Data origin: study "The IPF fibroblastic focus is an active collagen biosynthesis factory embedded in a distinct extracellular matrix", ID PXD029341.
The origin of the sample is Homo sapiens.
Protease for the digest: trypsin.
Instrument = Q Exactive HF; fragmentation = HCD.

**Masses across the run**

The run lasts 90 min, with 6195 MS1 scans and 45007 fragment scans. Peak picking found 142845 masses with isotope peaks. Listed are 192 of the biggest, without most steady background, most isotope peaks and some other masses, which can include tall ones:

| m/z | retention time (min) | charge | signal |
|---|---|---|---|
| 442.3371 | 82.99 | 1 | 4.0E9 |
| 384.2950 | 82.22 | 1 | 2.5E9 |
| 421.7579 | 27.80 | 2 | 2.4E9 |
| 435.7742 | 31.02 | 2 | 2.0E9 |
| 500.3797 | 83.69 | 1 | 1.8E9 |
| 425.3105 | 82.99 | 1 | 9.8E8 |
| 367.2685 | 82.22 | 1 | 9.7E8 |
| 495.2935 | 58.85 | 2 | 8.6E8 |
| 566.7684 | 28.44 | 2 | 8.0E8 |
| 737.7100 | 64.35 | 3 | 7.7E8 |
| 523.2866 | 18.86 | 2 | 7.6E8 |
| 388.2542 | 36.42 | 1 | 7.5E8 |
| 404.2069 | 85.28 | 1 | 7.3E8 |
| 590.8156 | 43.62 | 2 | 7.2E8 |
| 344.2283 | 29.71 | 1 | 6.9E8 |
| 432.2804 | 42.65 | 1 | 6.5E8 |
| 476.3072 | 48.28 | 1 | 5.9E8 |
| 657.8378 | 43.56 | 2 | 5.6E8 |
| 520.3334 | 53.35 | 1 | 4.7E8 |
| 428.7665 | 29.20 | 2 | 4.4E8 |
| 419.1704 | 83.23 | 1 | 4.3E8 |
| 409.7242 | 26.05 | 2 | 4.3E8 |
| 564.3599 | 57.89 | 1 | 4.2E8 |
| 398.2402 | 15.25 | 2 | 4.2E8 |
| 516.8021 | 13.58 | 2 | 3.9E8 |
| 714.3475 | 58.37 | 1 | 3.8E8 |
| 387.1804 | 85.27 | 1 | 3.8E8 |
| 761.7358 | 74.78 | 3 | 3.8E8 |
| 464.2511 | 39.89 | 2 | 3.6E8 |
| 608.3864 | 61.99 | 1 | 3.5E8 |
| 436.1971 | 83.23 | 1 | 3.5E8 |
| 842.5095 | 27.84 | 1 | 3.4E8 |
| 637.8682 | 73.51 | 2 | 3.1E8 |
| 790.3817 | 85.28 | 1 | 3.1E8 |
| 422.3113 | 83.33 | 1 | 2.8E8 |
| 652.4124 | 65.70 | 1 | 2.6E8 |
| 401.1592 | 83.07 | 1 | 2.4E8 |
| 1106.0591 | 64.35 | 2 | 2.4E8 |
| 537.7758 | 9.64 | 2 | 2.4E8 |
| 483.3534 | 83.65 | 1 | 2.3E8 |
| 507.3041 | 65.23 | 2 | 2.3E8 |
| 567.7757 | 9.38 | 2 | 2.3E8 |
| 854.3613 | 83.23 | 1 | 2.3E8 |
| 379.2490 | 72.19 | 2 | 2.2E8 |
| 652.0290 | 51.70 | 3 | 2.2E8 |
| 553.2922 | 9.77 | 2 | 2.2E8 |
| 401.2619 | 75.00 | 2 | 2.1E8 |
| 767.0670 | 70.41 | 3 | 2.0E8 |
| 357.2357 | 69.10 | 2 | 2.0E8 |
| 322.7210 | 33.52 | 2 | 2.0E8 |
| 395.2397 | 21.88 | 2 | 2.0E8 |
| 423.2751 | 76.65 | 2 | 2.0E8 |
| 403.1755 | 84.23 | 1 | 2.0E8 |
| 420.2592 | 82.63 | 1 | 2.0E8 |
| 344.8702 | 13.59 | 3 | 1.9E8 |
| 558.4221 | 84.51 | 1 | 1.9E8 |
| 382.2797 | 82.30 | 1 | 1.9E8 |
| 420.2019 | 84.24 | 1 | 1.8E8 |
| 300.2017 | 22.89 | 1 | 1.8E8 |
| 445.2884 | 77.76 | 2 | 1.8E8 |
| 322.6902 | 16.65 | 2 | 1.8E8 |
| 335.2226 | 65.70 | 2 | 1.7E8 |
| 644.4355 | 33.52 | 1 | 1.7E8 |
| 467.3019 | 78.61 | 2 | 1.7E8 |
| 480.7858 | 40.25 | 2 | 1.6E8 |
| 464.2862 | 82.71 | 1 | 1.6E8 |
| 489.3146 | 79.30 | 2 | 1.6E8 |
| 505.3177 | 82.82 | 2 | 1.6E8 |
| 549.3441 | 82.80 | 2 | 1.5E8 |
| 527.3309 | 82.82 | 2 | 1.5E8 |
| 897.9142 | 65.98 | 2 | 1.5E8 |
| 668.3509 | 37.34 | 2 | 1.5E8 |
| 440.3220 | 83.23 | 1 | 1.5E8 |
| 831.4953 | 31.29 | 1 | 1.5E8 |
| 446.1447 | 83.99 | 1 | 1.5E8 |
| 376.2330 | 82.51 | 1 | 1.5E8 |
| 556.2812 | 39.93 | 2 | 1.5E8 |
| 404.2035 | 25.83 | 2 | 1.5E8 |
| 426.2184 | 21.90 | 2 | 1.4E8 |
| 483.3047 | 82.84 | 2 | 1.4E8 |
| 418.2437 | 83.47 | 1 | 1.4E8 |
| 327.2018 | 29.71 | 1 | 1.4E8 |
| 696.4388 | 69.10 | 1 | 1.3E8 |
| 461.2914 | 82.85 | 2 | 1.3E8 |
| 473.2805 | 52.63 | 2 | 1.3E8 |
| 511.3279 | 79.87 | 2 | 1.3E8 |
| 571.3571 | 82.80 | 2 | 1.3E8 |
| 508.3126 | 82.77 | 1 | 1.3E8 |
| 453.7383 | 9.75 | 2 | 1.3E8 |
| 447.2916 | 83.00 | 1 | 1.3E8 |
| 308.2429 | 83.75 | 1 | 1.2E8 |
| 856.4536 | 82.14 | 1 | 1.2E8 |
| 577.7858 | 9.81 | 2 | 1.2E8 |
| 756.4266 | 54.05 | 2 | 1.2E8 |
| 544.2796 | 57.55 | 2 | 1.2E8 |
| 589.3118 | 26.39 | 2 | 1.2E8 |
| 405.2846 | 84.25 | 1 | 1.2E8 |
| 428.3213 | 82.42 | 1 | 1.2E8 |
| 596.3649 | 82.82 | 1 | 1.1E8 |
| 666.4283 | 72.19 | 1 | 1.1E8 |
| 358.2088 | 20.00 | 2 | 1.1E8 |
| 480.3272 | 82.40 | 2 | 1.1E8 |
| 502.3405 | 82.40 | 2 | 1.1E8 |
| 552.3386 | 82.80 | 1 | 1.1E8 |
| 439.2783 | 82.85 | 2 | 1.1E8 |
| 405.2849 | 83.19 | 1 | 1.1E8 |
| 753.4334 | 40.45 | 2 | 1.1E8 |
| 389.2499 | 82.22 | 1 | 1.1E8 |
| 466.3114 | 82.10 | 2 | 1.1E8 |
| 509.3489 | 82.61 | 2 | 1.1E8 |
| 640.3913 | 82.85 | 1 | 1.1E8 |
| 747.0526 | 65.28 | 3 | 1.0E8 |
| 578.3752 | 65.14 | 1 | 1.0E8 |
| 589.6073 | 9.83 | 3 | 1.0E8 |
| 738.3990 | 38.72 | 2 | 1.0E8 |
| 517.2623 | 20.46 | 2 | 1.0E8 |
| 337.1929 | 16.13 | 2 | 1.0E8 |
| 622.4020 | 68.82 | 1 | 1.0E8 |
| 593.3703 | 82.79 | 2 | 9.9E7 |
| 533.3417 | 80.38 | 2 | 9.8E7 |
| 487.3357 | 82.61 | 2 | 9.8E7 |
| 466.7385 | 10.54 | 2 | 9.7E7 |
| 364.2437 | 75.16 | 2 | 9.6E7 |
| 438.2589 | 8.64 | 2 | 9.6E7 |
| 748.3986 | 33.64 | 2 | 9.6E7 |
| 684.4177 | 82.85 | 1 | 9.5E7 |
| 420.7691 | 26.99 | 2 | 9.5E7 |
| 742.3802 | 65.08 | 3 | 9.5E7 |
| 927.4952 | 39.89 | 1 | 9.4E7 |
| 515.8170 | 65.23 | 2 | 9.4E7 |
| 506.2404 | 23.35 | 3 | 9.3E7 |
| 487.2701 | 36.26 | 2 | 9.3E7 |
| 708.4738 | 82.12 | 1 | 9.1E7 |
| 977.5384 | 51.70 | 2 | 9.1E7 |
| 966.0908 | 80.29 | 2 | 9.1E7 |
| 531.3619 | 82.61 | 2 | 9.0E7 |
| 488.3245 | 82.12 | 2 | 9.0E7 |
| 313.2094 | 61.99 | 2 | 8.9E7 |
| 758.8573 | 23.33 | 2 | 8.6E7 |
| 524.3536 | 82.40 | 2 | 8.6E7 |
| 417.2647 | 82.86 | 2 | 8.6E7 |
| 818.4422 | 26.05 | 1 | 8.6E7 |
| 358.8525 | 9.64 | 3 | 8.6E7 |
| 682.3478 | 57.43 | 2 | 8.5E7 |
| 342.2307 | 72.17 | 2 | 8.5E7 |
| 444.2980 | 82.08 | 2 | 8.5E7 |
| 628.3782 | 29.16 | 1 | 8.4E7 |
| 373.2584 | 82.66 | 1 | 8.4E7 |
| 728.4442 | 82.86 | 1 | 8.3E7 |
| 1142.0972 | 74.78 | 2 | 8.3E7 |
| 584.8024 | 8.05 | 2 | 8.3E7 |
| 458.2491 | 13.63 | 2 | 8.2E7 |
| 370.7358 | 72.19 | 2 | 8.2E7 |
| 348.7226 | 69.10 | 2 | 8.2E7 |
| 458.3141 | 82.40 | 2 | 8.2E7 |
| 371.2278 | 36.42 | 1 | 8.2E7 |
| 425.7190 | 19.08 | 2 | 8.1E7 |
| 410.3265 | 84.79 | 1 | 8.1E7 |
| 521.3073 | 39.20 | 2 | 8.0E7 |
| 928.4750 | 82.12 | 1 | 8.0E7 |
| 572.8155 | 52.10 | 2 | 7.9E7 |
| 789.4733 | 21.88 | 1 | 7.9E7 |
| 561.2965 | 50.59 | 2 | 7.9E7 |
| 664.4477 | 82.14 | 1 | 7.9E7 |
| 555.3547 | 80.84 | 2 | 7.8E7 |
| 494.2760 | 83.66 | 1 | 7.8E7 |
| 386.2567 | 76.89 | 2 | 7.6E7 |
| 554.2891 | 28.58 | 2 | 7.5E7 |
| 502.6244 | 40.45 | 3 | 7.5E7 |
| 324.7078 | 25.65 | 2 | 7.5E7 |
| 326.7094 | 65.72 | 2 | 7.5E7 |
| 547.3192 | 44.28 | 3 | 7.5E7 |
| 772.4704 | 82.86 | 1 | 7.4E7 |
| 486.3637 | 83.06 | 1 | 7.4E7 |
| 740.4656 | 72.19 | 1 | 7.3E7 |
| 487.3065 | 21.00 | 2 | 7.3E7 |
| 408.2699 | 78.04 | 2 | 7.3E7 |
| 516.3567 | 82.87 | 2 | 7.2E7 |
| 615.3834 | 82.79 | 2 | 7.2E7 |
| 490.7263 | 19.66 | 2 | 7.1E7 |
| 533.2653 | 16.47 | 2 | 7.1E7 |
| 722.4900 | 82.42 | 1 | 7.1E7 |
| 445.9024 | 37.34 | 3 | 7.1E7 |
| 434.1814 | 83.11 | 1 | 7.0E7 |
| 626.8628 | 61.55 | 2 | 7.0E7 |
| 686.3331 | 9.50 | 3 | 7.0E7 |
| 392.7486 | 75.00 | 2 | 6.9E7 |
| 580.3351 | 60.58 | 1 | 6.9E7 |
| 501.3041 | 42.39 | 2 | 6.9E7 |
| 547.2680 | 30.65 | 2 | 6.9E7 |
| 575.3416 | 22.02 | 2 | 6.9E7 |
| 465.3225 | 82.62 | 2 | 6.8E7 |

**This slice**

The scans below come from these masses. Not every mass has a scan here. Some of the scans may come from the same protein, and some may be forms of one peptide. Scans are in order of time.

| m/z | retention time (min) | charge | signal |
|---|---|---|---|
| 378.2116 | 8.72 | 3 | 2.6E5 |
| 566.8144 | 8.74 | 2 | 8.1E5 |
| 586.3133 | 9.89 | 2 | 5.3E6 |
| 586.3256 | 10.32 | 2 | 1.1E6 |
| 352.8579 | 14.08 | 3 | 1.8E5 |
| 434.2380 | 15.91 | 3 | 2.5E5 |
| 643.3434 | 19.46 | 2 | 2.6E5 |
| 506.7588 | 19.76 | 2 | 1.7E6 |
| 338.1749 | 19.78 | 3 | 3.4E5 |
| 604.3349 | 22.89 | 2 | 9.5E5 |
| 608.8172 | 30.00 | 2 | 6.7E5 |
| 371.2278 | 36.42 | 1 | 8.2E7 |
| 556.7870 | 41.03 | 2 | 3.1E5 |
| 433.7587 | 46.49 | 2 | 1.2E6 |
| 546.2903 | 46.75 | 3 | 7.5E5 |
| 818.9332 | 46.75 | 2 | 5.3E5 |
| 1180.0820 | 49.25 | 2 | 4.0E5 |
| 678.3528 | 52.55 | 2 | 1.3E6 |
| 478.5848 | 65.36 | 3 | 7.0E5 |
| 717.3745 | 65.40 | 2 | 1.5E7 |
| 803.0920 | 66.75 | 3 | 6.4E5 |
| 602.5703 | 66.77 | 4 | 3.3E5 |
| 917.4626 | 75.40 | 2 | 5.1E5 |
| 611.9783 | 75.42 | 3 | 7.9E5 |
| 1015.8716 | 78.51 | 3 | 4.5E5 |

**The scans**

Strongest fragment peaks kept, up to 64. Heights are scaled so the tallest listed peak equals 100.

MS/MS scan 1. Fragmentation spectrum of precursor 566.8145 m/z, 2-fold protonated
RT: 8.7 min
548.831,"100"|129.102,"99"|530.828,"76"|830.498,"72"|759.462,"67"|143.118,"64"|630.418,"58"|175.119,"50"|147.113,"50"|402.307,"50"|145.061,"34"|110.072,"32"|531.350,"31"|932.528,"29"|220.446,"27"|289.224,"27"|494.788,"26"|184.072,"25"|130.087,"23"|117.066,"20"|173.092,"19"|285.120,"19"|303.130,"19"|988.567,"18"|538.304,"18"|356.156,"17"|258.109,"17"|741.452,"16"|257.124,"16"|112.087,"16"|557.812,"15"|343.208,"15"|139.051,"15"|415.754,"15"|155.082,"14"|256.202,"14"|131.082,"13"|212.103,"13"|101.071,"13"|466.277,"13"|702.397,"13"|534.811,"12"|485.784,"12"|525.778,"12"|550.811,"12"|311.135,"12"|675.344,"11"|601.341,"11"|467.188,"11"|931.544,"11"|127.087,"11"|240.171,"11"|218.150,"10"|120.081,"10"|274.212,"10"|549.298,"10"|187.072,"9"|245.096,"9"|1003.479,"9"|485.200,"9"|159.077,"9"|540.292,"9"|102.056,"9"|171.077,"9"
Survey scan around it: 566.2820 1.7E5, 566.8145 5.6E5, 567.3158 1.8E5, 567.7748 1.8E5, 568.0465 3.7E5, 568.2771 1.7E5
Matched peaks: 147.113 y1 +K; 289.224 y2 +K[Methyl]; 402.307 y3 +L; 531.350 y4 +E; 630.418 y5 +V; 759.462 y6 +E; 830.498 y7 +A; 415.754 y7^2+; 931.544 y8 +T; 466.277 y8^2+; 988.567 y9 +G; 494.788 y9^2+; 538.304 y10^2+ +S; 145.061 b2 +GS; 303.130 b4 +GT; 129.102 y1-H2O; 130.087 y1-NH3; 741.452 y6-H2O; 485.784 y9-H2O^2+; 184.072 b3-H2O; 285.120 b4-H2O; 356.156 b5-H2O; 485.200 b6-H2O; 117.066 a2; 557.812 precursor-H2O^2+; 131.082 int(GT-CO); 155.082 int(TA-H2O); 159.077 int(GT); 173.092 int(TA); 256.202 int(LK[Methyl]); 102.056 imm(E)
Possible identities: {"GSGTAEVELK[Methyl]K": "fairly confident"}
From: Pyruvate kinase PKM (PKM, P14618)

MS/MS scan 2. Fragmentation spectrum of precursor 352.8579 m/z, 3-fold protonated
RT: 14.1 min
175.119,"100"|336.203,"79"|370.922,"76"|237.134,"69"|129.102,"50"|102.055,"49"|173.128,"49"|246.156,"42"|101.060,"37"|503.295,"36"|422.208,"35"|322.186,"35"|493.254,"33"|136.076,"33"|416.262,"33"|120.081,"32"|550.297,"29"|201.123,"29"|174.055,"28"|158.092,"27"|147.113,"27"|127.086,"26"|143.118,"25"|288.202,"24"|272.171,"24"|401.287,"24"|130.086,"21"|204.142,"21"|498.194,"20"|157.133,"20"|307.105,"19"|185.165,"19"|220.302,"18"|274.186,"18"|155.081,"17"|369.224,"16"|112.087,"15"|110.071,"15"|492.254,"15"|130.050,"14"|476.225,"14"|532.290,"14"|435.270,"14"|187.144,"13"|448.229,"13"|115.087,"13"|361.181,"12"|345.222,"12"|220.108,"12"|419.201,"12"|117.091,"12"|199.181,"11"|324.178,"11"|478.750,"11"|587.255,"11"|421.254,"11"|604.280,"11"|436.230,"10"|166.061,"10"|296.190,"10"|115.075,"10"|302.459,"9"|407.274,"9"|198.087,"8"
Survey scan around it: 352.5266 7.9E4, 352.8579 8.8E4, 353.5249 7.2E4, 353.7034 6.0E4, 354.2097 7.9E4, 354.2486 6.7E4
Matched peaks: 175.119 y1 +R; 322.186 y2 +F; 436.230 y3 +N; 493.254 y4 +G; 361.181 y6^2+ +VE; 237.134 b2 +VH; 336.203 b3 +V; 435.270 b4 +V; 158.092 y1-NH3; 419.201 y3-NH3; 476.225 y4-NH3; 604.280 y5-H2O; 407.274 a4; 102.055 imm(E); 110.071 imm(H); 112.087 imm(R-NH3); 120.081 imm(F)
Possible identities: {"VHVVEGNFR": "confident"}
From: Laminin subunit alpha-3 (LAMA3, Q16787)

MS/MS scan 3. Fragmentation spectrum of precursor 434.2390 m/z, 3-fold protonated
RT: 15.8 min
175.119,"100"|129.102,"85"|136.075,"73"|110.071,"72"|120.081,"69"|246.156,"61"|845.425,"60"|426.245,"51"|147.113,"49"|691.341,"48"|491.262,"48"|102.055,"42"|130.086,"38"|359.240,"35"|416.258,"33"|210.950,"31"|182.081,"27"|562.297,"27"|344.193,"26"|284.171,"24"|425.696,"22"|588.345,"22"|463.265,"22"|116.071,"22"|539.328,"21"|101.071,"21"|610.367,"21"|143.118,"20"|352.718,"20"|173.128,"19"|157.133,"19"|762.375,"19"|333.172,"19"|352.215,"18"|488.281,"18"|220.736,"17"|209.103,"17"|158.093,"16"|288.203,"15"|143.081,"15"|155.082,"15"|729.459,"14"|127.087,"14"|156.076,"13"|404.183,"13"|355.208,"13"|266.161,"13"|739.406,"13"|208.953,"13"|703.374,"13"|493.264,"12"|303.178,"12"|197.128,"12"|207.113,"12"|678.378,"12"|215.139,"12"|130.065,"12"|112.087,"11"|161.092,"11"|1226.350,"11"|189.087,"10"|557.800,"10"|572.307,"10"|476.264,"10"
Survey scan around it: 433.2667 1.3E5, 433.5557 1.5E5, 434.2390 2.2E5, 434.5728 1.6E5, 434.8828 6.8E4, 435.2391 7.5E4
Matched peaks: 147.113 y1 +K; 284.171 y2 +H; 355.208 y3 +A; 426.245 y4 +A; 539.328 y5 +L; 610.367 y6 +A; 739.406 y7 +E; 344.193 b3 +K[Methyl]SN; 491.262 b4 +F; 562.297 b5 +A; 691.341 b6 +E; 762.375 b7 +A; 129.102 y1-H2O; 130.086 y1-NH3; 266.161 y2-H2O; 463.265 a4; 102.055 imm(E); 110.071 imm(H); 120.081 imm(F)
Possible identities: {"K[Methyl]SNFAEALAAHK": "fairly confident"}
From: Protein disulfide-isomerase (P4HB, P07237)

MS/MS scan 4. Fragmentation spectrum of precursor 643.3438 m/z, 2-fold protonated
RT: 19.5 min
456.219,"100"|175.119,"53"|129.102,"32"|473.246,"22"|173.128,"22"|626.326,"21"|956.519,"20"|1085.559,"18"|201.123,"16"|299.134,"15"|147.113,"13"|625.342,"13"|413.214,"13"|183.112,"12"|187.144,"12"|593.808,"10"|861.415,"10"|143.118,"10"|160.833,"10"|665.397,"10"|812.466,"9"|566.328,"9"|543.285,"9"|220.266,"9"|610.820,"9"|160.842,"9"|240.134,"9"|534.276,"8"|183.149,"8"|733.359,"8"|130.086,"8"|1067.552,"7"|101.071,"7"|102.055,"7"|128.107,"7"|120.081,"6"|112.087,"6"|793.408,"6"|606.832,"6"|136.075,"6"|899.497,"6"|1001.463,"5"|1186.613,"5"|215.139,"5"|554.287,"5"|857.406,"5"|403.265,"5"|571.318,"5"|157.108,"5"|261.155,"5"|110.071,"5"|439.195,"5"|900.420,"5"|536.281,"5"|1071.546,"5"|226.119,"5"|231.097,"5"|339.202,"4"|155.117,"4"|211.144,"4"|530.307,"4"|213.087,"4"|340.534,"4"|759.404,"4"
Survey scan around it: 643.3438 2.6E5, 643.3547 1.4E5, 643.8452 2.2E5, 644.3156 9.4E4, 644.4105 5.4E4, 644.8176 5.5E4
Matched peaks: 147.113 y1 +K; 261.155 y3 +GG; 403.265 y4 +K[Methyl]; 566.328 y5 +Y; 665.397 y6 +V; 812.466 y7 +F; 899.497 y8 +S; 956.519 y9 +G; 1085.559 y10 +E; 543.285 y10^2+; 1186.613 y11 +T; 593.808 y11^2+; 201.123 b2 +VT; 129.102 y1-H2O; 130.086 y1-NH3; 1067.552 y10-H2O; 534.276 y10-H2O^2+; 183.112 b2-H2O; 173.128 a2; 102.055 imm(E); 120.081 imm(F); 136.075 imm(Y)
Possible identities: {"VTEGSFVYK[Methyl]GGK": "fairly confident"}
From: Rab GDP dissociation inhibitor beta (GDI2, P50395)

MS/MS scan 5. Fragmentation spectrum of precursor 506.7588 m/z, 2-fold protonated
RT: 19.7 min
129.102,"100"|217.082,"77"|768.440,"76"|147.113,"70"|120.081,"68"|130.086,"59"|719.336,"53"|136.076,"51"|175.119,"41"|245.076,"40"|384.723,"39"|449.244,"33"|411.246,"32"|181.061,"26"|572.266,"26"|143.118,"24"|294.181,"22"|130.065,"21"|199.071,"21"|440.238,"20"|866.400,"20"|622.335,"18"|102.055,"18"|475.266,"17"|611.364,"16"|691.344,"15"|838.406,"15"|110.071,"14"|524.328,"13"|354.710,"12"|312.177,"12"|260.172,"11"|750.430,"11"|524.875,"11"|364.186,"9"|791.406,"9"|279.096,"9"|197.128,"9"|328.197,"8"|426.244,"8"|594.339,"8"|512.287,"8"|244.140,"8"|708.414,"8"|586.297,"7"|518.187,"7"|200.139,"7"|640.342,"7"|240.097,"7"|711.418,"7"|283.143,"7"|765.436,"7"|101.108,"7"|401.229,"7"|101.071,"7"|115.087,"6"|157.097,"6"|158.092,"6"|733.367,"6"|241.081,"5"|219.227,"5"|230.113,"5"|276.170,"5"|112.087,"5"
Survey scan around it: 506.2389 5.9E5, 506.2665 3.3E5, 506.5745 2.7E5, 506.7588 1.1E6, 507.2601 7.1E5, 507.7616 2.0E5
Matched peaks: 147.113 y1 +K; 294.181 y2 +F; 512.287 y4 +AF; 711.418 y6 +AK; 768.440 y7 +G; 384.723 y7^2+; 449.244 y8^2+ +E; 245.076 b2 +DE; 572.266 b6; 719.336 b7 +F; 866.400 b8 +F; 129.102 y1-H2O; 130.086 y1-NH3; 276.170 y2-H2O; 312.177 y5-NH3^2+; 440.238 y8-H2O^2+; 217.082 a2; 691.344 a7; 838.406 a8; 200.139 int(AK); 328.197 int(GAKA); 101.108 imm(K); 102.055 imm(E); 120.081 imm(F)
Possible identities: {"DEGAKAFFK": "confident"}
From: ADP/ATP translocase 1 (SLC25A4, P12235)
Probably mixed in: QEYDESGPSIVHR (3+), giving 175.119 y1; 411.246 y3; 524.328 y4; 611.364 y5; 708.414 y6; 765.436 y7

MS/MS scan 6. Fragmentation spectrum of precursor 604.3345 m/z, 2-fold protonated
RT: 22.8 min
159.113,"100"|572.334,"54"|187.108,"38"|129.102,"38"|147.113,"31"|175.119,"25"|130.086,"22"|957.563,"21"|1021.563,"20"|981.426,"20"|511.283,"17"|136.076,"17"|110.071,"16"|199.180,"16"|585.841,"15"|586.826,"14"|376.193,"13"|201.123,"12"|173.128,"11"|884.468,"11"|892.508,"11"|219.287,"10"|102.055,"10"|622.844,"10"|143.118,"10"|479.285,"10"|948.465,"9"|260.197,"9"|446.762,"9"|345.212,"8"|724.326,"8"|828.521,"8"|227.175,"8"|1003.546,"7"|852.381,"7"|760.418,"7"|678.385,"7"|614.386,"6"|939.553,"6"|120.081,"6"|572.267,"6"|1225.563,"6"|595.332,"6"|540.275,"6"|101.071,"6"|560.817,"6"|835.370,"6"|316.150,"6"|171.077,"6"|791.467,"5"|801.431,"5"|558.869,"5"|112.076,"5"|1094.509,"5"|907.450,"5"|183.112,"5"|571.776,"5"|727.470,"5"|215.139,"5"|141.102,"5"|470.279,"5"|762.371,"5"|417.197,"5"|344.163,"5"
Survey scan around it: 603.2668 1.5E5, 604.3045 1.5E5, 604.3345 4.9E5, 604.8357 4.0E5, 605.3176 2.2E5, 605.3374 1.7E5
Matched peaks: 147.113 y1 +K; 260.197 y2 +I; 678.385 y5 +K[Methyl]EM[Oxidation]; 791.467 y6 +L; 892.508 y7 +T; 446.762 y7^2+; 1021.563 y8 +E; 511.283 y8^2+; 560.817 y9^2+ +V; 187.108 b2 +SV; 316.150 b3 +E; 417.197 b4 +T; 801.431 b7 +LK[Methyl]E; 948.465 b8 +M[Oxidation]; 129.102 y1-H2O; 130.086 y1-NH3; 614.386 y5-CH4SO; 727.470 y6-CH4SO; 828.521 y7-CH4SO; 957.563 y8-CH4SO; 1003.546 y8-H2O; 479.285 y8-CH4SO^2+; 884.468 b8-CH4SO; 159.113 a2; 572.334 precursor-CH4SO^2+; 595.332 precursor-H2O^2+; 102.055 imm(E)
Possible identities: {"SVETLK[Methyl]EM[Oxidation]IK": "leaning", "SVETLKE[Methyl]M[Oxidation]IK": "doubtful"}
From: Pyruvate kinase PKM (PKM, P14618)

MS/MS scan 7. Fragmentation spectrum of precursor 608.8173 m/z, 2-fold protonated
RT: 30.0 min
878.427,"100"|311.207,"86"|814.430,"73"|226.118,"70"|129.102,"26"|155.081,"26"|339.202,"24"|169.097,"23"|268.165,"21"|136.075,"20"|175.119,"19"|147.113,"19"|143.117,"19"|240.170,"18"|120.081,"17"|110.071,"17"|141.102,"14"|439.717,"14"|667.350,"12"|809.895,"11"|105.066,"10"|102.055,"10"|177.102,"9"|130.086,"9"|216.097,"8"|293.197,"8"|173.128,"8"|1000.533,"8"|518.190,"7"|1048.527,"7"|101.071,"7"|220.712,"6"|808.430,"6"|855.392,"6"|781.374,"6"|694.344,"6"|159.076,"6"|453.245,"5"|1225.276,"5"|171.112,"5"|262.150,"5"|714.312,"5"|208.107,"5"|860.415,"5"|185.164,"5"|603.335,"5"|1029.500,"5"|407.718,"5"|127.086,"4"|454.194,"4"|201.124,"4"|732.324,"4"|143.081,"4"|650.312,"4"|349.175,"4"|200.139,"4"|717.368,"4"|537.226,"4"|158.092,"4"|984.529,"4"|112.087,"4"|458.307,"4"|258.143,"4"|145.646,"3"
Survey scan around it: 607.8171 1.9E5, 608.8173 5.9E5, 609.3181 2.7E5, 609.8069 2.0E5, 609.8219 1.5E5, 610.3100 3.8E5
Matched peaks: 147.113 y1 +K; 694.344 y6; 781.374 y7 +S; 878.427 y8 +P; 439.717 y8^2+; 1048.527 y10 +GI; 169.097 b2 +AP; 226.118 b3 +G; 339.202 b4 +I; 129.102 y1-H2O; 130.086 y1-NH3; 814.430 y8-CH4SO; 860.415 y8-H2O; 407.718 y8-CH4SO^2+; 984.529 y10-CH4SO; 208.107 b3-H2O; 141.102 a2; 311.207 a4; 268.165 int(PGI); 518.190 int(PSGM[Oxidation]E); 102.055 imm(E)
Possible identities: {"APGIPSGM[Oxidation]ETLK": "confident"}
From: Sulfotransferase 1A1 (SULT1A1, P50225)

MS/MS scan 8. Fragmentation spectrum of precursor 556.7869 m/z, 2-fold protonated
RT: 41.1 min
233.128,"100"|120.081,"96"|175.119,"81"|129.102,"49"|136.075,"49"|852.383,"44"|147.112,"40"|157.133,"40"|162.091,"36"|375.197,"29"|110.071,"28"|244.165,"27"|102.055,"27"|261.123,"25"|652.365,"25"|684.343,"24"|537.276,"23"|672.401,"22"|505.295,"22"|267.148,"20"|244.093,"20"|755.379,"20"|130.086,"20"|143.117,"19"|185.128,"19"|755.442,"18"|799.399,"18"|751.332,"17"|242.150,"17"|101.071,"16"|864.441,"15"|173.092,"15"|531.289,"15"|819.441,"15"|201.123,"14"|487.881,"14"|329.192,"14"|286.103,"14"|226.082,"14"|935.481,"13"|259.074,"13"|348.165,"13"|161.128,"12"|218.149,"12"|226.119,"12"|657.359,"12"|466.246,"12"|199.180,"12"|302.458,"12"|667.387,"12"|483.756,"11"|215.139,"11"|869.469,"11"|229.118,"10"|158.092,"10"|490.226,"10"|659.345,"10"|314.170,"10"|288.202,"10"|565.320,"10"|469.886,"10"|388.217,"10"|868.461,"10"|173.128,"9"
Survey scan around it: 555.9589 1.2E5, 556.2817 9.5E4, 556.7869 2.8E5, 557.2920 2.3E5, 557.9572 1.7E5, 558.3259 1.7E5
Matched peaks: 147.112 y1 +K; 218.149 y2 +A; 505.295 y5 +SSL; 652.365 y6 +F; 799.399 y7 +M[Oxidation]; 185.128 b2 +LA; 314.170 b3 +E; 129.102 y1-H2O; 130.086 y1-NH3; 201.123 y2-NH3; 864.441 y8-CH4SO; 935.481 y9-CH4SO; 157.133 a2; 102.055 imm(E); 120.081 imm(F)
Possible identities: {"LAEM[Oxidation]FSSLAK": "confident"}
From: BTB/POZ domain-containing protein KCTD14 (KCTD14, Q9BQ13)

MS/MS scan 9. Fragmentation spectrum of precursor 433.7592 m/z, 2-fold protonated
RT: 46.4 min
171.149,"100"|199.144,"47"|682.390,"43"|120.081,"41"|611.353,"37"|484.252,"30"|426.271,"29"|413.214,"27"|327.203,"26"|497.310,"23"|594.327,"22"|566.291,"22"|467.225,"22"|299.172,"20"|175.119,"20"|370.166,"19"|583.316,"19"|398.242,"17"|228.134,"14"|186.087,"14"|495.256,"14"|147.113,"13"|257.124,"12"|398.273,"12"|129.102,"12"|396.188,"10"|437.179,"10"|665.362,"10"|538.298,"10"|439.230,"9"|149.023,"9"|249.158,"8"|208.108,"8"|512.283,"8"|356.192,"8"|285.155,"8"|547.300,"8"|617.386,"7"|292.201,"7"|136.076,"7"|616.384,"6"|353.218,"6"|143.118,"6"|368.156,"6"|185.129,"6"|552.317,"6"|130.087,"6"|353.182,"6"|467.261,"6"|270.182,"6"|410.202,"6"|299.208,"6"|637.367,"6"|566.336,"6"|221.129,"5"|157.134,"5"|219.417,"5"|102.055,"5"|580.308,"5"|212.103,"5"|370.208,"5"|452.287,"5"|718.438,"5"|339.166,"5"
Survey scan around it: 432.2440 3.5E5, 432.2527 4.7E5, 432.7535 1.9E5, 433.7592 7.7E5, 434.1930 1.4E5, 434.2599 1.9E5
Matched peaks: 147.113 y1 +K; 398.242 y4 +PGP; 299.172 b3 +GLQ; 356.192 b4 +G; 566.336 b6 +LP; 129.102 y1-H2O; 130.087 y1-NH3; 339.166 b4-NH3; 143.118 a2
Possible identities: {"GLQGLPGPK": "leaning"}
From: Collagen alpha-1(IV) chain (COL4A1, P02462), if the peptide is right

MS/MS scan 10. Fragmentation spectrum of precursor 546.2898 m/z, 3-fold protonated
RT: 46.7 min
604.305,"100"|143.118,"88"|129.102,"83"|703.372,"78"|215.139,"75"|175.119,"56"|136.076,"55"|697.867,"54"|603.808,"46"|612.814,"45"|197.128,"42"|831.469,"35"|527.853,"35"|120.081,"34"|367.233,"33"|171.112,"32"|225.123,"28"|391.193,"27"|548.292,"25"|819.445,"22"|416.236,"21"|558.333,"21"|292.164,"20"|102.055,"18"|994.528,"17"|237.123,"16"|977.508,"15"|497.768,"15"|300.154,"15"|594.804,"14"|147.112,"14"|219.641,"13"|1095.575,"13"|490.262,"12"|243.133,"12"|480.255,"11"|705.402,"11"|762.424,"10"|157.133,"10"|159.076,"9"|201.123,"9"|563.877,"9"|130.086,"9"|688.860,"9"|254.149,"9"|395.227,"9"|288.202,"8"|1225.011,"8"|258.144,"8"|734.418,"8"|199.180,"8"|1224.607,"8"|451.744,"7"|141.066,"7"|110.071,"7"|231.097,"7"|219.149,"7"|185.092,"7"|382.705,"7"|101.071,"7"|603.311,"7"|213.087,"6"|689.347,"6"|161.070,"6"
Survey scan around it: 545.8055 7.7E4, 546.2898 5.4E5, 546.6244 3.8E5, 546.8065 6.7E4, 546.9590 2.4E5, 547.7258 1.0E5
Matched peaks: 175.119 y1 +R; 391.193 y3 +SE; 490.262 y4 +V; 604.305 y5 +N; 703.372 y6 +V; 831.469 y7 +K; 416.236 y7^2+; 994.528 y8 +Y; 497.768 y8^2+; 1095.575 y9 +T; 548.292 y9^2+; 612.814 y10^2+ +E; 697.867 y12^2+ +GI; 243.133 b2 +EL; 300.154 b3 +G; 237.123 y4-NH3^2+; 977.508 y8-NH3; 603.808 y10-H2O^2+; 688.860 y12-H2O^2+; 689.347 y12-NH3^2+; 225.123 b2-H2O; 395.227 b4-H2O; 102.055 a1; 215.139 a2; 213.087 int(ET-H2O); 231.097 int(ET); 292.164 int(YK); 136.076 imm(Y)
Possible identities: {"ELGIETYKVNVSER": "confident"}
From: Amine oxidase [flavin-containing] A (MAOA, P21397)
Probably mixed in: LGTGGFGNVIR (2+), giving 171.112 b2; 288.202 y2; 558.333 y5; 705.402 y6; 762.424 y7; 819.445 y8

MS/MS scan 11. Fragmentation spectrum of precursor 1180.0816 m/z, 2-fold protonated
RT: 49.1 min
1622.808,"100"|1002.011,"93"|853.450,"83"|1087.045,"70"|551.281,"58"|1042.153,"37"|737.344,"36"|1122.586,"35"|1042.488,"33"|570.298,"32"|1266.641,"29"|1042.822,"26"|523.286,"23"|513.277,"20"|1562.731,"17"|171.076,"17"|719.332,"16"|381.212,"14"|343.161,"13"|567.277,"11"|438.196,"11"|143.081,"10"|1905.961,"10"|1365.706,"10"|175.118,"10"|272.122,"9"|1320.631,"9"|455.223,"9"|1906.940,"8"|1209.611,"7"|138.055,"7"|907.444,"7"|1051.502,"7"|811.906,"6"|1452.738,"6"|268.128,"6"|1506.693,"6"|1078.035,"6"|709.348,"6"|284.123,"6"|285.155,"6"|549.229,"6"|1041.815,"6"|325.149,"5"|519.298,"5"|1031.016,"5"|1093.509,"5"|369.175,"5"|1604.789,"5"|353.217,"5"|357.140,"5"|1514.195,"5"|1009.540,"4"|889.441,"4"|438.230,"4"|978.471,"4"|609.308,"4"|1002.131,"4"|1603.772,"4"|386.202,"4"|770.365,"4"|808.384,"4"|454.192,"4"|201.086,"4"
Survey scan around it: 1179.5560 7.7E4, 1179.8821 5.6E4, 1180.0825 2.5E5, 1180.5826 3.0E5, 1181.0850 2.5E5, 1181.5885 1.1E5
Matched peaks: 175.118 y1 +R; 513.277 y5; 570.298 y6 +G; 853.450 y9 +P[Oxidation]GI; 1009.540 y11 +GV; 1122.586 y12 +P[Oxidation]; 1209.611 y13 +S; 1266.641 y14 +G; 1365.706 y15 +V; 1452.738 y16 +S; 1622.808 y18 +P[Oxidation]G; 811.906 y18^2+; 1905.961 y21 +P[Oxidation]GL; 1002.011 y22^2+ +P; 1087.045 y24^2+ +P[Oxidation]G; 357.140 b4; 454.192 b5 +P; 737.344 b8 +P[Oxidation]GL; 1093.509 b12; 1506.693 b17; 1604.789 y18-H2O; 1078.035 y24-H2O^2+; 549.229 b6-H2O; 719.332 b8-H2O; 272.122 a3; 709.348 a8; 143.081 int(P[Oxidation]G-CO); 171.076 int(P[Oxidation]G); 201.086 int(SP[Oxidation]); 268.128 int(P[Oxidation]GP); 325.149 int(GPP[Oxidation]G); 381.212 int(PP[Oxidation]GL); 438.196 int(P[Oxidation]GPP[Oxidation]G); 438.230 int(P[Oxidation]GIGP); 551.281 int(P[Oxidation]GPP[Oxidation]GL)
Possible identities: {"GEP[Oxidation]GPP[Oxidation]GLP[Oxidation]GSVGSP[Oxidation]GVP[Oxidation]GIGPP[Oxidation]GAR": "leaning"}
From: Collagen alpha-1(IV) chain (COL4A1, P02462), if the peptide is right

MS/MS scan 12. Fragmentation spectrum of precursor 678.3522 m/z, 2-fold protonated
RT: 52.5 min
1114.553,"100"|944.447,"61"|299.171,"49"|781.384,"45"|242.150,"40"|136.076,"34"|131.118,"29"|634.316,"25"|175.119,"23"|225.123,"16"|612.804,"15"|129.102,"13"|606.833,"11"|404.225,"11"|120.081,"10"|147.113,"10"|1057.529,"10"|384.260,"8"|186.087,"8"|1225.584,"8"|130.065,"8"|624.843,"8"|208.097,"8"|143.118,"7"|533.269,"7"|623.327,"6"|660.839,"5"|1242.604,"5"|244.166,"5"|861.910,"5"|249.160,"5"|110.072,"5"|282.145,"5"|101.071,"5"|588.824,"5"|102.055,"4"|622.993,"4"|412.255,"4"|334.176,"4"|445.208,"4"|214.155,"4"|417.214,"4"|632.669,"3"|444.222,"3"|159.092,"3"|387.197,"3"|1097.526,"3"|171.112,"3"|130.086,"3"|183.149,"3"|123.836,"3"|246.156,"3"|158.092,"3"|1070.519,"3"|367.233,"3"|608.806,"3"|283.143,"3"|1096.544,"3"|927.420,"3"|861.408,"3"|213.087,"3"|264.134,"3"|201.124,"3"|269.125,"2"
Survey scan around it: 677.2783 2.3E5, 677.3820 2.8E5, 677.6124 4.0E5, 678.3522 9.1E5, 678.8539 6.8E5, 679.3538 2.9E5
Matched peaks: 175.119 y1 +R; 404.225 y3 +TQ; 533.269 y4 +E; 634.316 y5 +T; 781.384 y6 +F; 944.447 y7 +Y; 1057.529 y8 +L; 1114.553 y9 +G; 1242.604 y10 +Q; 242.150 b2 +IQ; 299.171 b3 +G; 412.255 b4 +L; 158.092 y1-NH3; 387.197 y3-NH3; 927.420 y7-NH3; 1096.544 y9-H2O; 1097.526 y9-NH3; 1225.584 y10-NH3; 612.804 y10-H2O^2+; 225.123 b2-NH3; 282.145 b3-NH3; 214.155 a2; 384.260 a4; 143.118 int(GL-CO); 171.112 int(GL); 186.087 int(QG); 334.176 int(GLY); 101.071 imm(Q); 102.055 imm(E); 120.081 imm(F); 136.076 imm(Y)
Possible identities: {"IQGLYFTETQR": "confident"}
From: Laminin subunit alpha-3 (LAMA3, Q16787)

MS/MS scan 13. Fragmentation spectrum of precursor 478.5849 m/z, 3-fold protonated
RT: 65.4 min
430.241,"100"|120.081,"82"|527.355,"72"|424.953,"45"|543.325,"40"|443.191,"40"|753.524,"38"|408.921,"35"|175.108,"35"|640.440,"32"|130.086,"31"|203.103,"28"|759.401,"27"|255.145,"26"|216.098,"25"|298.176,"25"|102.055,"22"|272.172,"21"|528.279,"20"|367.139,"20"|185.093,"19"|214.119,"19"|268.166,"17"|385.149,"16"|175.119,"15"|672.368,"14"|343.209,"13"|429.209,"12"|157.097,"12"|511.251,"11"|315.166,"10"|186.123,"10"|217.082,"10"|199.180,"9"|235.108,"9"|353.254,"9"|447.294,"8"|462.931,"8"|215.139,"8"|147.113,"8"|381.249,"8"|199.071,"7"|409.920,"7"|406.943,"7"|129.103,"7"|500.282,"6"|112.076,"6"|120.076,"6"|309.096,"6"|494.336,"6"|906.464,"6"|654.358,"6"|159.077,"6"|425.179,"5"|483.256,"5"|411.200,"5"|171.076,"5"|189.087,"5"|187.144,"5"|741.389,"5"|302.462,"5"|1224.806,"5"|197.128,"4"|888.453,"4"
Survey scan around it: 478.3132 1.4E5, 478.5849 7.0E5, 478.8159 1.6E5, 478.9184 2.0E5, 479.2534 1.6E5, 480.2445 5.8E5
Matched peaks: 175.119 y1 +R; 272.172 y2 +P; 343.209 y3 +A; 430.241 y4 +S; 543.325 y5 +L; 672.368 y6 +E; 759.401 y7 +S; 906.464 y8 +F; 216.098 b2 +TN; 315.166 b3 +V; 429.209 b4 +N; 528.279 b5 +V; 255.145 y2-NH3; 654.358 y6-H2O; 741.389 y7-H2O; 888.453 y8-H2O; 199.071 b2-NH3; 411.200 b4-H2O; 511.251 b5-NH3; 500.282 a5; 102.055 imm(E); 120.081 imm(F)
Possible identities: {"TNVNVFSELSAPR": "confident"}
From: Retinoic acid-induced protein 3 (GPRC5A, Q8NFJ5)

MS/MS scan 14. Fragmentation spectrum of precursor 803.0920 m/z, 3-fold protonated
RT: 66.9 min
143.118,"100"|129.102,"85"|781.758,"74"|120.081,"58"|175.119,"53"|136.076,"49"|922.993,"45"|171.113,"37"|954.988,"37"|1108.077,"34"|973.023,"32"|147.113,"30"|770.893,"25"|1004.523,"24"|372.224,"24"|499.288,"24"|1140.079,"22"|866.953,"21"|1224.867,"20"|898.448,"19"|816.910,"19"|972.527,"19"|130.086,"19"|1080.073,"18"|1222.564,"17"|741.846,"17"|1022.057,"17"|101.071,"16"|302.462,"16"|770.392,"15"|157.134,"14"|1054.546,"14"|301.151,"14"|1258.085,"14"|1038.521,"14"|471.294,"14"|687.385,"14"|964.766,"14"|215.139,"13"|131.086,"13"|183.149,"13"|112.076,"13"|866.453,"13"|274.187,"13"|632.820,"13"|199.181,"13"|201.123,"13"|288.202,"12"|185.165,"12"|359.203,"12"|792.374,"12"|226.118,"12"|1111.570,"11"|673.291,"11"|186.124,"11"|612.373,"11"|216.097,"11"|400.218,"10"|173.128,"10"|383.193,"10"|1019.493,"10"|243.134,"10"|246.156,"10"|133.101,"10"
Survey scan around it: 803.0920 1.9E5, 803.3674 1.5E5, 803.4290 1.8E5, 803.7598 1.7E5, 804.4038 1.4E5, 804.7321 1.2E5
Matched peaks: 175.119 y1 +R; 741.846 y13^2+; 792.374 y14^2+ +T; 898.448 y16^2+ +VL; 954.988 y17^2+ +I; 1004.523 y18^2+ +V; 1111.570 y20^2+ +DV; 1140.079 y21^2+ +G; 186.124 b2 +KG; 301.151 b3 +D; 400.218 b4 +V; 499.288 b5 +V; 612.373 b6 +I; 359.203 y3-CH4SO; 1019.493 y10-CH4SO; 1222.564 y11-NH3; 866.453 y16-CH4SO^2+; 922.993 y17-CH4SO^2+; 972.527 y18-CH4SO^2+; 383.193 b4-NH3; 1108.077 b21-H2O^2+; 372.224 a4; 471.294 a5; 781.758 precursor-CH4SO^3+; 120.081 imm(F); 866.953 y16-CH4SO^2+ isotope; 973.023 y18-CH4SO^2+ isotope
Possible identities: {"KGDVVIVLTGWRPGSGFTNTM[Oxidation]R": "fairly confident"}
From: Pyruvate kinase PKM (PKM, P14618)

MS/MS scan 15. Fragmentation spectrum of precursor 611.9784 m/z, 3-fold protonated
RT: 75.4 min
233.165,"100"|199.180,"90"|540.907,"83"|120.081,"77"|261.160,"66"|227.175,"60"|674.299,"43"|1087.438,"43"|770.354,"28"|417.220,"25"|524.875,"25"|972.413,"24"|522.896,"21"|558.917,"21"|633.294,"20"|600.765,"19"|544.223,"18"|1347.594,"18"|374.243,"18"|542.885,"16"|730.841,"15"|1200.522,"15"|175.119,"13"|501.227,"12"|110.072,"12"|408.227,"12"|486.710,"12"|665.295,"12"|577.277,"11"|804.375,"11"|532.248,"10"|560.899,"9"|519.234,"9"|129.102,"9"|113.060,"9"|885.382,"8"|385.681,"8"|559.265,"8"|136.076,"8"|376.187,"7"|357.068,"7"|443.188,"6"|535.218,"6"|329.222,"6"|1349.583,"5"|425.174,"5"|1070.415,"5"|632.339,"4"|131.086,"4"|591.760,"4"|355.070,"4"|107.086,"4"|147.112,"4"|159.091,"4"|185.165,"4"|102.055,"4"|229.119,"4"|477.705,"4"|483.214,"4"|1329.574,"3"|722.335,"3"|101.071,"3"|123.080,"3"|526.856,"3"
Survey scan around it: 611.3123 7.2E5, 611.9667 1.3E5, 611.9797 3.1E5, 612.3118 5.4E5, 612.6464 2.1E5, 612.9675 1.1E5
Matched peaks: 175.119 y1 +R; 417.220 y3 +NQ; 532.248 y4 +D; 633.294 y5 +T; 770.354 y6 +H; 385.681 y6^2+; 885.382 y7 +D; 972.413 y8 +S; 486.710 y8^2+; 1087.438 y9 +D; 544.223 y9^2+; 1200.522 y10 +I; 600.765 y10^2+; 1347.594 y11 +F; 674.299 y11^2+; 730.841 y12^2+ +I; 804.375 y13^2+ +F; 227.175 b2 +IL; 374.243 b3 +F; 477.705 y8-H2O^2+; 1070.415 y9-NH3; 535.218 y9-H2O^2+; 591.760 y10-H2O^2+; 1329.574 y11-H2O; 665.295 y11-H2O^2+; 722.335 y12-NH3^2+; 199.180 a2; 229.119 int(ID); 233.165 int(LF-CO); 261.160 int(LF); 376.187 int(FID); 408.227 int(FIF); 101.071 imm(Q); 110.072 imm(H); 120.081 imm(F)
Possible identities: {"ILFIFIDSDHTDNQR": "confident"}
From: Protein disulfide-isomerase (P4HB, P07237)

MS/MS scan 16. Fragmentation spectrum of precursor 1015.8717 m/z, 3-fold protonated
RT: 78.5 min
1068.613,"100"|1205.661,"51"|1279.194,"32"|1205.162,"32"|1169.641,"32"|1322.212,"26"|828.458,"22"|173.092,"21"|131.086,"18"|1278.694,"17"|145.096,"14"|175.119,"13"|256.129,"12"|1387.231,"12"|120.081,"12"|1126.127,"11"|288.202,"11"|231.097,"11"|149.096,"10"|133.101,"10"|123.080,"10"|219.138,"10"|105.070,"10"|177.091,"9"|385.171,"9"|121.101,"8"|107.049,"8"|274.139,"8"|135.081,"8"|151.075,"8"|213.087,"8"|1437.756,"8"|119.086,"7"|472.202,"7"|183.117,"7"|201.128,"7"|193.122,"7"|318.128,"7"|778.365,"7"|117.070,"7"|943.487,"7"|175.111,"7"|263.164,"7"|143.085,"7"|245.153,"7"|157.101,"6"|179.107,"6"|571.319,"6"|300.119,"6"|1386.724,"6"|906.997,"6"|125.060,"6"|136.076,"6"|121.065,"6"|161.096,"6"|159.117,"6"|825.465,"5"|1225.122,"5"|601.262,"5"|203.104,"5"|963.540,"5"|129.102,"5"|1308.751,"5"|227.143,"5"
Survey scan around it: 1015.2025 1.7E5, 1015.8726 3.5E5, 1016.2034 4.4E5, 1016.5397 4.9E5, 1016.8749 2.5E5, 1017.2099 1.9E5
Matched peaks: 175.119 y1 +R; 288.202 y2 +I; 571.319 y5 +GPE; 828.458 y7 +TK[Formyl]; 943.487 y8 +D; 825.465 y15^2+; 906.997 y16^2+ +Y; 963.540 y17^2+ +L; 1068.613 y19^2+ +PI; 1126.127 y20^2+ +D; 1169.641 y21^2+ +S; 1205.162 y22^2+ +A; 1278.694 y23^2+ +F; 1322.212 y24^2+ +S; 1386.724 y25^2+ +E; 173.092 b2 +TA; 274.139 b3 +T; 256.129 b3-H2O; 385.171 b4-H2O; 472.202 b5-H2O; 145.096 a2; 203.104 int(TE-CO); 213.087 int(DP); 231.097 int(TE); 300.119 int(SDP); 318.128 int(TES); 120.081 imm(F); 136.076 imm(Y); 1205.661 y22^2+ isotope; 1279.194 y23^2+ isotope; 1387.231 y25^2+ isotope
Possible identities: {"TATESFASDPILYRPVAVALDTK[Formyl]GPEIR": "leaning", "TATESFASDPILYRPVAVALDT[Formyl]KGPEIR": "doubtful"}
From: Pyruvate kinase PKM (PKM, P14618)

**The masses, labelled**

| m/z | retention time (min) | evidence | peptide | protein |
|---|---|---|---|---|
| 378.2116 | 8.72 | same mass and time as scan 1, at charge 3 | GSGTAEVELK[Methyl]K | PKM |
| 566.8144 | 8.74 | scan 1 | GSGTAEVELK[Methyl]K | PKM |
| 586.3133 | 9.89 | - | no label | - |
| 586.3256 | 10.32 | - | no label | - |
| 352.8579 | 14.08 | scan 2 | VHVVEGNFR | LAMA3 |
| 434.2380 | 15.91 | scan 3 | K[Methyl]SNFAEALAAHK | P4HB |
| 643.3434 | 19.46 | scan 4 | VTEGSFVYK[Methyl]GGK | GDI2 |
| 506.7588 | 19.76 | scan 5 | DEGAKAFFK | SLC25A4 |
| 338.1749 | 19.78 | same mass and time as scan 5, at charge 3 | DEGAKAFFK | SLC25A4 |
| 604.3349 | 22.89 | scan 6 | SVETLK[Methyl]EM[Oxidation]IK (site uncertain) | PKM |
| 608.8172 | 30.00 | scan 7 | APGIPSGM[Oxidation]ETLK | SULT1A1 |
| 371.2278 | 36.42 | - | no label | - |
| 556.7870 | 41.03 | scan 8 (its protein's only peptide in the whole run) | LAEM[Oxidation]FSSLAK | KCTD14 (rests on one peptide) |
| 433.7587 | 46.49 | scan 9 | GLQGLPGPK (uncertain) | COL4A1, if the peptide is right |
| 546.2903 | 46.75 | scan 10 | ELGIETYKVNVSER | MAOA |
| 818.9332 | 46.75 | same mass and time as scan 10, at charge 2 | ELGIETYKVNVSER | MAOA |
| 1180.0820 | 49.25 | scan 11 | GEP[Oxidation]GPP[Oxidation]GLP[Oxidation]GSVGSP[Oxidation]GVP[Oxidation]GIGPP[Oxidation]GAR (uncertain) | COL4A1, if the peptide is right |
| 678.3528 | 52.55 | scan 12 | IQGLYFTETQR | LAMA3 |
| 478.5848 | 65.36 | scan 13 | TNVNVFSELSAPR | GPRC5A |
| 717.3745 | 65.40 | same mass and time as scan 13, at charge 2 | TNVNVFSELSAPR | GPRC5A |
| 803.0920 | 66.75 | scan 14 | KGDVVIVLTGWRPGSGFTNTM[Oxidation]R | PKM |
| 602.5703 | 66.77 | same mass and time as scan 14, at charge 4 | KGDVVIVLTGWRPGSGFTNTM[Oxidation]R | PKM |
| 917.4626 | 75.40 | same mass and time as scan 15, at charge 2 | ILFIFIDSDHTDNQR | P4HB |
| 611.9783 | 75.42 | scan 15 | ILFIFIDSDHTDNQR | P4HB |
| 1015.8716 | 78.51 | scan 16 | TATESFASDPILYRPVAVALDTK[Formyl]GPEIR (site uncertain) | PKM |

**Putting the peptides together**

- Scans 1, 6, 14 and 16: 4 peptides of Pyruvate kinase PKM (PKM, P14618). These scans cover residues 57-66, 93-120, 126-136 and 505-526 of its 531 residues.
- Scans 2 and 12: 2 peptides of Laminin subunit alpha-3 (LAMA3, Q16787). These scans cover residues 1585-1593 and 1618-1628 of its 3333 residues.
- Scans 3 and 15: 2 peptides of Protein disulfide-isomerase (P4HB, P07237). These scans cover residues 31-42 and 286-300 of its 508 residues.